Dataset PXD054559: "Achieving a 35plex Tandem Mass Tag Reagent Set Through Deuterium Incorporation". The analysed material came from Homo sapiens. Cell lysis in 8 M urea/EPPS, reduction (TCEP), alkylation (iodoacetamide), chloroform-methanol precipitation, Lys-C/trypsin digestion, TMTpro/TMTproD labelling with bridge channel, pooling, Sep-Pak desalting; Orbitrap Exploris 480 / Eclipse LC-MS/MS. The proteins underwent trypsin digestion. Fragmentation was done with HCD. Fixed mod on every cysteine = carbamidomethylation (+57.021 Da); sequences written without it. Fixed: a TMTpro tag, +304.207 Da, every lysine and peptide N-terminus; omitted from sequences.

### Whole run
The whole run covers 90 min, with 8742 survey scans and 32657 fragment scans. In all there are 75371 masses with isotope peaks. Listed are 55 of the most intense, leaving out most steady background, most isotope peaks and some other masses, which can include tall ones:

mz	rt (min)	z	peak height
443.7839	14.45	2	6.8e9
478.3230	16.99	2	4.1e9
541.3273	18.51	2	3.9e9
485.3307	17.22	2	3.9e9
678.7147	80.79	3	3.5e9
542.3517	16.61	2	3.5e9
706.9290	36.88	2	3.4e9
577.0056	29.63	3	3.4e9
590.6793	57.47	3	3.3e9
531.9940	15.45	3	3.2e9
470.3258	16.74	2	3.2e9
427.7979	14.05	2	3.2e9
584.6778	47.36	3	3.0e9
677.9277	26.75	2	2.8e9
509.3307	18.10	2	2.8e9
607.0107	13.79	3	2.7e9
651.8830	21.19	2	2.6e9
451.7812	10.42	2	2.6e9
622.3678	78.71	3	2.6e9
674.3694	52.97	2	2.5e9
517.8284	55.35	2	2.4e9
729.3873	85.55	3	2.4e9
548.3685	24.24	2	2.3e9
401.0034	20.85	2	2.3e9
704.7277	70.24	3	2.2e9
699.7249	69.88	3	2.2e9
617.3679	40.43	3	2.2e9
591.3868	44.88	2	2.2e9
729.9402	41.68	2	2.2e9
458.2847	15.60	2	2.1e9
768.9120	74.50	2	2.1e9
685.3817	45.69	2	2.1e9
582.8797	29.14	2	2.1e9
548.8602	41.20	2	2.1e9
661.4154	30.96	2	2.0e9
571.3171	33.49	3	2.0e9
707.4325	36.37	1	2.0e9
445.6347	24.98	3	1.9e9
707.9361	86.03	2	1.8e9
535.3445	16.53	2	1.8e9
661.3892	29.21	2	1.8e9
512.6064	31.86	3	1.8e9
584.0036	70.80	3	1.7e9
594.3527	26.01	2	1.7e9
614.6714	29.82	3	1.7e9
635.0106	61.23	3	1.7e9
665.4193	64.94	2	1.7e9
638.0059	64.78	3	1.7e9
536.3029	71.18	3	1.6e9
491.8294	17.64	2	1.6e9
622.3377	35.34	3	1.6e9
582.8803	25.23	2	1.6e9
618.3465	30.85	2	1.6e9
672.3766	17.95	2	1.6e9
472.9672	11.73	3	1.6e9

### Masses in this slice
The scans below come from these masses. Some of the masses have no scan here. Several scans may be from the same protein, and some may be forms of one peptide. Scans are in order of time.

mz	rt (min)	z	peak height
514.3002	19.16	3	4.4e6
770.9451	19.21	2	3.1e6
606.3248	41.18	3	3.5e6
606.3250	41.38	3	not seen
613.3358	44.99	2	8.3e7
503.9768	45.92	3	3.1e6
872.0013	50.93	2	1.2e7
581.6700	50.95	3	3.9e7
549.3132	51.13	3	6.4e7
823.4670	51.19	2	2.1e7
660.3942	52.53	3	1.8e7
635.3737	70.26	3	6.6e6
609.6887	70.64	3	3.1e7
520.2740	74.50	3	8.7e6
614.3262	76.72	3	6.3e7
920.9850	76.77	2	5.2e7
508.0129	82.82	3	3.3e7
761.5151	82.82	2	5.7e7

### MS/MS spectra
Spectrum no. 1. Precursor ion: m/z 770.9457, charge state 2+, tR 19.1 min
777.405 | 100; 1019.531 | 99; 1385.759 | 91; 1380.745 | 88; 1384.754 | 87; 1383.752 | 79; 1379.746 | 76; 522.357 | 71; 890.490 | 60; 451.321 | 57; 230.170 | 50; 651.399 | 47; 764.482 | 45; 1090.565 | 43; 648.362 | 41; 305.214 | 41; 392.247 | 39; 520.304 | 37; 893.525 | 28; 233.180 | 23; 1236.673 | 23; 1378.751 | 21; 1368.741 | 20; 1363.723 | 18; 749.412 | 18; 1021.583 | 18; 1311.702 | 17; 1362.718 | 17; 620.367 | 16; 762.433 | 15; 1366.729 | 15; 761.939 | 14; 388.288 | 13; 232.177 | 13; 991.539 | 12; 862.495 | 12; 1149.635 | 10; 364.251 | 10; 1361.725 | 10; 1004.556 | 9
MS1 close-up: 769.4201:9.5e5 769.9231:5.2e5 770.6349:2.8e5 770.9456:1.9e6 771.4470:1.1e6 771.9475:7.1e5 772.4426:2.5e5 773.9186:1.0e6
Peptide candidates:
1) SQQELEAK | near certain
Peak identities: [(305.214, "tag ion"), (364.251, "a1"), (392.247, "b1"), (451.321, "y1"), (520.304, "b2"), (522.357, "y2"), (620.367, "a3"), (648.362, "b3"), (651.399, "y3"), (749.412, "a4"), (761.939, "precursor-H2O^2"), (762.433, "precursor-NH3^2"), (764.482, "y4"), (777.405, "b4"), (862.495, "a5"), (890.490, "b5"), (893.525, "y5"), (991.539, "a6"), (1004.556, "y6-NH3"), (1019.531, "b6"), (1021.583, "y6"), (1090.565, "b7"), (1149.635, "y7")]

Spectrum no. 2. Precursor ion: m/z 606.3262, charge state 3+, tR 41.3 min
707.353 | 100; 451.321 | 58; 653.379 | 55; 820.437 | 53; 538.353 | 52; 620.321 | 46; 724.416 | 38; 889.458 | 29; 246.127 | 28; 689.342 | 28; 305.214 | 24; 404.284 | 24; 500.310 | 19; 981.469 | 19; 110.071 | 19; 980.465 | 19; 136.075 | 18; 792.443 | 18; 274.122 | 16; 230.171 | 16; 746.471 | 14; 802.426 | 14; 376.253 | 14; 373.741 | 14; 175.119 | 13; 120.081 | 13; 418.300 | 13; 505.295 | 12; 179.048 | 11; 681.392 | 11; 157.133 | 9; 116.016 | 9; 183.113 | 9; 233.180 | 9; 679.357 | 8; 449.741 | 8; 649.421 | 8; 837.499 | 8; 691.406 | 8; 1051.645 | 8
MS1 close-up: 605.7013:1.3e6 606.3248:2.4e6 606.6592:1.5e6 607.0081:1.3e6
Peptide candidates:
1) AEDSICLADSK | near certain
Peak identities: [(246.127, "int IC-CO"), (274.122, "int IC"), (305.214, "tag ion"), (376.253, "b1"), (451.321, "y1"), (505.295, "b2"), (538.353, "y2"), (620.321, "b3"), (653.379, "y3"), (679.357, "a4"), (689.342, "b4-H2O"), (707.353, "b4"), (724.416, "y4"), (792.443, "a5"), (802.426, "b5-H2O"), (820.437, "b5"), (837.499, "y5"), (980.465, "b6"), (981.469, "b6+i")]

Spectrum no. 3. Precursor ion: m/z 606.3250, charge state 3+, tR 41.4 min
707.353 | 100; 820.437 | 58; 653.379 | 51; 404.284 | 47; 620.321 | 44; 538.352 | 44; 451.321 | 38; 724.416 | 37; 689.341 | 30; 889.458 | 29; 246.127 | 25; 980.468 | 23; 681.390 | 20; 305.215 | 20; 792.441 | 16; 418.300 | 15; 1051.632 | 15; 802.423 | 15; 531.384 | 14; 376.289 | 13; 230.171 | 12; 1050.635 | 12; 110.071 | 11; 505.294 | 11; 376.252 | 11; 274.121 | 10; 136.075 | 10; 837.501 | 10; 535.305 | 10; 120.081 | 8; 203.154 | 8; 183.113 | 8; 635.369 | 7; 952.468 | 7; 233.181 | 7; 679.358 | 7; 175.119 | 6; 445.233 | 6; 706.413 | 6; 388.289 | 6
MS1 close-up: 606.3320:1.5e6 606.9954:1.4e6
The same precursor as scan 2 and at about the same time. The peaks in common include scan 2's b4, b5, b6, y1, y2, y3, y4 and y5.
Peptide candidates:
1) AEDSICLADSK | near certain
Peak identities: [(246.127, "int IC-CO"), (274.121, "int IC"), (305.215, "tag ion"), (376.252, "b1"), (451.321, "y1"), (505.294, "b2"), (538.352, "y2"), (620.321, "b3"), (635.369, "y3-H2O"), (653.379, "y3"), (679.358, "a4"), (689.341, "b4-H2O"), (706.413, "y4-H2O"), (707.353, "b4"), (724.416, "y4"), (792.441, "a5"), (802.423, "b5-H2O"), (820.437, "b5"), (837.501, "y5"), (952.468, "a6"), (980.468, "b6")]

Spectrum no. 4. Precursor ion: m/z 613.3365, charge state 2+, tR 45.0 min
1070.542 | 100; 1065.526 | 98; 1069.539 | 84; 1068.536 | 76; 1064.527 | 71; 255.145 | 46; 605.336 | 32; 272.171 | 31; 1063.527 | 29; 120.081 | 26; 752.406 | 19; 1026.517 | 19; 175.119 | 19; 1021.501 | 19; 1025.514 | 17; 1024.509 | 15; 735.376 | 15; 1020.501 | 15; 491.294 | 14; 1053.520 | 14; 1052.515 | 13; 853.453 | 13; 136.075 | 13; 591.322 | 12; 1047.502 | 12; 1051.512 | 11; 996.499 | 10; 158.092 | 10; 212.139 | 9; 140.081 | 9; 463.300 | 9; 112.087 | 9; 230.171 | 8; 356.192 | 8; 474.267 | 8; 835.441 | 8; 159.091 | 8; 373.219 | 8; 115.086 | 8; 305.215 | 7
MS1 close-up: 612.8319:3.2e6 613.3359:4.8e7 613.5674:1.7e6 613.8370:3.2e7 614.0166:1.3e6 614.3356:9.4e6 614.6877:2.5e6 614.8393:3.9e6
Peptide candidates:
1) WNFTTPR | near certain
Peak identities: [(112.087, "Imm-R-NH3"), (120.081, "Imm-F"), (158.092, "y1-NH3"), (159.091, "Imm-W"), (175.119, "y1"), (255.145, "y2-NH3"), (272.171, "y2"), (305.215, "tag ion"), (356.192, "y3-NH3"), (373.219, "y3"), (463.300, "a1"), (474.267, "y4"), (491.294, "b1"), (605.336, "b2"), (735.376, "y6"), (752.406, "b3"), (835.441, "b4-H2O"), (853.453, "b4")]

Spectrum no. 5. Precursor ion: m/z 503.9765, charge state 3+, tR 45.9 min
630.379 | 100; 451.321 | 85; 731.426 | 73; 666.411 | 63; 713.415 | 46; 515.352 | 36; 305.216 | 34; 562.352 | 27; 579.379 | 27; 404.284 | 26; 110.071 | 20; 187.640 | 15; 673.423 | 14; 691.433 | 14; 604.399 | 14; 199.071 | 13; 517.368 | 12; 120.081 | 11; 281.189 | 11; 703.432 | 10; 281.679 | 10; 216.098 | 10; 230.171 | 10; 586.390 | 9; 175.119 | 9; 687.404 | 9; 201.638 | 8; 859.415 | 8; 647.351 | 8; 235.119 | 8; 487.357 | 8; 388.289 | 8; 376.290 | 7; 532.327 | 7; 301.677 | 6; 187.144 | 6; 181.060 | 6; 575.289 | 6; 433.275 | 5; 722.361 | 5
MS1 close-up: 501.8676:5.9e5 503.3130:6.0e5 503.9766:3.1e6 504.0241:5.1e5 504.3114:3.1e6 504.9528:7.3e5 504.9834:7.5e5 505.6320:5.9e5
Peptide candidates:
1) PLDTISQK | near certain
Peak identities: [(216.098, "int SQ"), (281.679, "y2-NH3^2"), (305.216, "tag ion"), (451.321, "y1"), (487.357, "a2"), (515.352, "b2"), (562.352, "y2-NH3"), (579.379, "y2"), (630.379, "b3"), (666.411, "y3"), (703.432, "a4"), (713.415, "b4-H2O"), (731.426, "b4")]

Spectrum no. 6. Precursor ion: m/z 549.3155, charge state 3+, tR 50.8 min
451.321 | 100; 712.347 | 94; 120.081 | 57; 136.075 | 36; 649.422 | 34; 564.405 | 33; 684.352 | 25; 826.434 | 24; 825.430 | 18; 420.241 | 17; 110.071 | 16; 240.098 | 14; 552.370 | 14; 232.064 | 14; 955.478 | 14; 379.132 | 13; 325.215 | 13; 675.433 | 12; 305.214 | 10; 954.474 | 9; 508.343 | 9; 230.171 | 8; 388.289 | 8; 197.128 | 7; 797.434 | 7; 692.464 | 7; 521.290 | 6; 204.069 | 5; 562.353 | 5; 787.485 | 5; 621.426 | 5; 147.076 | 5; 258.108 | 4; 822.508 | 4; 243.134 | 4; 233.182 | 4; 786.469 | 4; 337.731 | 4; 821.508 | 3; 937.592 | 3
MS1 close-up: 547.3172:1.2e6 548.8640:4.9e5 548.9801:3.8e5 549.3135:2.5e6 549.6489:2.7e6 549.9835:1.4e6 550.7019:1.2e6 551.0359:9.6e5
Peptide candidates:
1) DEYIEQLK | near certain
Peak identities: [(136.075, "Imm-Y"), (240.098, "int EQ-H2O"), (243.134, "int IE"), (258.108, "int EQ"), (305.214, "tag ion"), (420.241, "b1"), (451.321, "y1"), (521.290, "a2"), (564.405, "y2"), (675.433, "y3-NH3"), (684.352, "a3"), (692.464, "y3"), (712.347, "b3"), (797.434, "a4"), (821.508, "y4"), (825.430, "b4"), (954.474, "b5")]

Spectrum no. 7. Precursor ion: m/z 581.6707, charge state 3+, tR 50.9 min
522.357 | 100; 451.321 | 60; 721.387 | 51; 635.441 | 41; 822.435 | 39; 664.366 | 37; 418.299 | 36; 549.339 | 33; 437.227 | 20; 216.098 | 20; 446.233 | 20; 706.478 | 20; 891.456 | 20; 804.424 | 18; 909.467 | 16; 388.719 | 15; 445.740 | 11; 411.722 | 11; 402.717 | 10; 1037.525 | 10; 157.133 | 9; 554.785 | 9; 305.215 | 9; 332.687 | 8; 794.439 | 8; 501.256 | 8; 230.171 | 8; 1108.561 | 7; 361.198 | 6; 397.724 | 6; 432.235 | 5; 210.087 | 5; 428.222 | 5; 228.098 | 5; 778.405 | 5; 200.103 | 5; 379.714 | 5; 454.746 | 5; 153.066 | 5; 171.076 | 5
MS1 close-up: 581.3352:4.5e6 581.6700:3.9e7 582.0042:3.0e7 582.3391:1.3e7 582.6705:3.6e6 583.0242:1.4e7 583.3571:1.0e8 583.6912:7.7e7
Peptide candidates:
1) LMDGTSQALAK | near certain
Peak identities: [(200.103, "int QA"), (216.098, "int SQ"), (305.215, "tag ion"), (418.299, "b1"), (451.321, "y1"), (522.357, "y2"), (549.339, "b2"), (635.441, "y3"), (664.366, "b3"), (706.478, "y4"), (721.387, "b4"), (794.439, "a5"), (804.424, "b5-H2O"), (822.435, "b5"), (891.456, "b6-H2O"), (909.467, "b6"), (1037.525, "b7"), (1108.561, "b8")]

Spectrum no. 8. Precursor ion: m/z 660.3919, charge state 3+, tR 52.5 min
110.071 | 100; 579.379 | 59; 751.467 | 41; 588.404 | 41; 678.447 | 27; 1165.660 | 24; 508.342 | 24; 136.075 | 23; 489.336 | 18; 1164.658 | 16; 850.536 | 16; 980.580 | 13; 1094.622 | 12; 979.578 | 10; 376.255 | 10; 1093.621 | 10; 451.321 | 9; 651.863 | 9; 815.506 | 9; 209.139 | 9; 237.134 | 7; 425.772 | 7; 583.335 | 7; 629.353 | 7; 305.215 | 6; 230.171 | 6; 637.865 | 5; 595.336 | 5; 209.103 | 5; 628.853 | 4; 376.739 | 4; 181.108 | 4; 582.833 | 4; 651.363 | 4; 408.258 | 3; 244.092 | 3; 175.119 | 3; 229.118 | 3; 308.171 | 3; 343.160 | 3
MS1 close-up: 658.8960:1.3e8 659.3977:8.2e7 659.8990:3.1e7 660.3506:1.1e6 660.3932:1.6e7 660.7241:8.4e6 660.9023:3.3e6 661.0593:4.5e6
Peptide candidates:
1) ALVYVENAHVAGK | near certain
Peak identities: [(110.071, "Imm-H"), (136.075, "Imm-Y"), (181.108, "int AH-CO"), (209.103, "int AH"), (209.139, "int HV-CO"), (229.118, "int VE"), (237.134, "int HV"), (244.092, "int EN"), (305.215, "tag ion"), (308.171, "int AHV"), (343.160, "int VEN"), (376.255, "b1"), (408.258, "y5^2"), (451.321, "y1"), (489.336, "b2"), (508.342, "y2"), (579.379, "y3"), (588.404, "b3"), (651.363, "b9^2"), (678.447, "y4"), (751.467, "b4"), (815.506, "y5"), (850.536, "b5"), (979.578, "b6"), (980.580, "b6+i"), (1093.621, "b7"), (1094.622, "b7+i"), (1164.658, "b8")]

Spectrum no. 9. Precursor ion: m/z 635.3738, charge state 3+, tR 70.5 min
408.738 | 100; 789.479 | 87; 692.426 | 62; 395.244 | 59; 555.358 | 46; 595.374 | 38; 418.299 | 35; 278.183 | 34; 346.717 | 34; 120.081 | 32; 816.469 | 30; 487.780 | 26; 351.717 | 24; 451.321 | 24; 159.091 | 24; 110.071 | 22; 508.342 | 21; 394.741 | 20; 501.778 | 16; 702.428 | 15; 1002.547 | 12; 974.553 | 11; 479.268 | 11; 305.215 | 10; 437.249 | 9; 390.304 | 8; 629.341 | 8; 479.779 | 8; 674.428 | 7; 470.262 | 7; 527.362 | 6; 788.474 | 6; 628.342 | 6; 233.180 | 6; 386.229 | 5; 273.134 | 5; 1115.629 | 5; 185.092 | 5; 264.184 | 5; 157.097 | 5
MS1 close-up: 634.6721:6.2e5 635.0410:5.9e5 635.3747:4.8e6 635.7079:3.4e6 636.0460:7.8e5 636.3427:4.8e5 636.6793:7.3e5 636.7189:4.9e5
Peptide candidates:
1) IHFNWLPPSGK | near certain
Peak identities: [(110.071, "Imm-H"), (120.081, "Imm-F"), (157.097, "int PS-CO"), (159.091, "Imm-W"), (185.092, "int PS"), (278.183, "b2^2"), (305.215, "tag ion"), (346.717, "y4^2"), (351.717, "b3^2"), (390.304, "a1"), (395.244, "y5^2"), (408.738, "b4^2"), (418.299, "b1"), (451.321, "y1"), (501.778, "b5^2"), (508.342, "y2"), (527.362, "a2"), (555.358, "b2"), (595.374, "y3"), (674.428, "a3"), (692.426, "y4"), (702.428, "b3"), (788.474, "a4"), (789.479, "y5"), (816.469, "b4"), (974.553, "a5"), (1002.547, "b5"), (1115.629, "b6")]

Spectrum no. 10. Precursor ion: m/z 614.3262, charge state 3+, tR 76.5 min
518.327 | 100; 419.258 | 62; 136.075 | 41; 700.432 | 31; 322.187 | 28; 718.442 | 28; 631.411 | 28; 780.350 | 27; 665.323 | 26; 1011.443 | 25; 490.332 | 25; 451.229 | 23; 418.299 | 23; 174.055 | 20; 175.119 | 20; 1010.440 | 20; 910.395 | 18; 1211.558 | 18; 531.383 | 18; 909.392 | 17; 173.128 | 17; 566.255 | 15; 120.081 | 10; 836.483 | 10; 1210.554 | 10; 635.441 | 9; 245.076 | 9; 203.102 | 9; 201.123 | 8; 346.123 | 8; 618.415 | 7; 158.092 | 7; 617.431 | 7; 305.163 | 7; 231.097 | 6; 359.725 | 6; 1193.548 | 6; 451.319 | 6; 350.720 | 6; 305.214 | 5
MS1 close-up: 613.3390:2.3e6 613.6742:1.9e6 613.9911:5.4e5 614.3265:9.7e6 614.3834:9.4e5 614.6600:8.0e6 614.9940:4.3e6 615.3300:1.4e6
Peptide candidates:
1) NVISLTEDVDEFR | near certain
Peak identities: [(120.081, "Imm-F"), (158.092, "y1-NH3"), (173.128, "int IS-CO"), (175.119, "y1"), (201.123, "int IS"), (203.102, "int TE-CO"), (231.097, "int TE"), (245.076, "int ED"), (305.163, "y2-NH3"), (305.214, "tag ion"), (322.187, "y2"), (346.123, "int TED"), (419.258, "b1"), (451.229, "y3"), (490.332, "a2"), (518.327, "b2"), (566.255, "y4"), (631.411, "b3"), (665.323, "y5"), (700.432, "b4-H2O"), (718.442, "b4"), (780.350, "y6"), (909.392, "y7"), (910.395, "y7+i"), (1010.440, "y8"), (1011.443, "y8+i"), (1210.554, "y10")]

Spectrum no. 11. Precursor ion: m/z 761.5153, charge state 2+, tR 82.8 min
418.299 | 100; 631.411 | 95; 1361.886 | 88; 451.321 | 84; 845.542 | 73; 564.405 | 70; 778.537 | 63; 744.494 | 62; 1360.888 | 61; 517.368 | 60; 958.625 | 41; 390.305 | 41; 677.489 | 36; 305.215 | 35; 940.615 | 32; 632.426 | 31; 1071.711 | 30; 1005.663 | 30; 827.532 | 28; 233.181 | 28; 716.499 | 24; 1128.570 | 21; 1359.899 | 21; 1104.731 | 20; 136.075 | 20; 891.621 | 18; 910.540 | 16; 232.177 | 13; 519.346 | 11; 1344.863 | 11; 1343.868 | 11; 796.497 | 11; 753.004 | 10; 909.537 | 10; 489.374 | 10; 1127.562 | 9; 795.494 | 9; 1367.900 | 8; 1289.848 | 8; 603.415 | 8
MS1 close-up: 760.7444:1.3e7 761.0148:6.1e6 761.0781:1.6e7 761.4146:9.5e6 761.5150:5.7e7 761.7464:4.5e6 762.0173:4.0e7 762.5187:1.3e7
Peptide candidates:
1) LVNITIIK | very likely
2) IVNITILK | long shot
Peak identities (top candidate): [(305.215, "tag ion"), (390.305, "a1"), (418.299, "b1"), (451.321, "y1"), (489.374, "a2"), (517.368, "b2"), (564.405, "y2"), (603.415, "a3"), (631.411, "b3"), (677.489, "y3"), (716.499, "a4"), (744.494, "b4"), (753.004, "precursor-NH3^2"), (778.537, "y4"), (827.532, "b5-H2O"), (845.542, "b5"), (891.621, "y5"), (940.615, "b6-H2O"), (958.625, "b6"), (1005.663, "y6"), (1071.711, "b7"), (1104.731, "y7")]

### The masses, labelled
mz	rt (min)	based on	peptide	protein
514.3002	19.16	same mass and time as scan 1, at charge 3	SQQELEAK	CKAP5
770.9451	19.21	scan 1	SQQELEAK	CKAP5
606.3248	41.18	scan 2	AEDSICLADSK	WAPL
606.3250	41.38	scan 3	AEDSICLADSK	WAPL
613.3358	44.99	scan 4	WNFTTPR	CKAP5
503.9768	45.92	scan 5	PLDTISQK	ARFGEF1
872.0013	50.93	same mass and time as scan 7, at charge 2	LMDGTSQALAK	WAPL
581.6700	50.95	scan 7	LMDGTSQALAK	WAPL
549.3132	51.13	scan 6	DEYIEQLK	CKAP5
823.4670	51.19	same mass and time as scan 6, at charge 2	DEYIEQLK	CKAP5
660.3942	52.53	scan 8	ALVYVENAHVAGK	CKAP5
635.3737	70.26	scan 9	IHFNWLPPSGK	ITGB4
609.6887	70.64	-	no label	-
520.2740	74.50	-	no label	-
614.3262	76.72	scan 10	NVISLTEDVDEFR	ITGB4
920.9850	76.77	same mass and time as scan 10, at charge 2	NVISLTEDVDEFR	ITGB4
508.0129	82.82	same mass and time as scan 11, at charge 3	LVNITIIK	ITGB4 (or a close relative)
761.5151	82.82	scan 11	LVNITIIK	ITGB4 (or a close relative)

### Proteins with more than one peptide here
- Scans 1, 4, 6 and 8: 4 peptides of Cytoskeleton-associated protein 5 (CKAP5, Q14008). These scans cover residues 72-84, 234-241 and 1183-1197 of its 2032 residues.
- Scans 2, 3 and 7: 2 peptides of Wings apart-like protein homolog (WAPL, Q7Z5K2). These scans cover residues 314-324 and 901-911 of its 1190 residues.
- Scans 9, 10 and 11: 3 peptides of Integrin beta-4 (ITGB4, P16144). These scans cover residues 205-217, 978-985 and 1143-1153 of its 1822 residues. 1 of the peptides could also come from a close relative.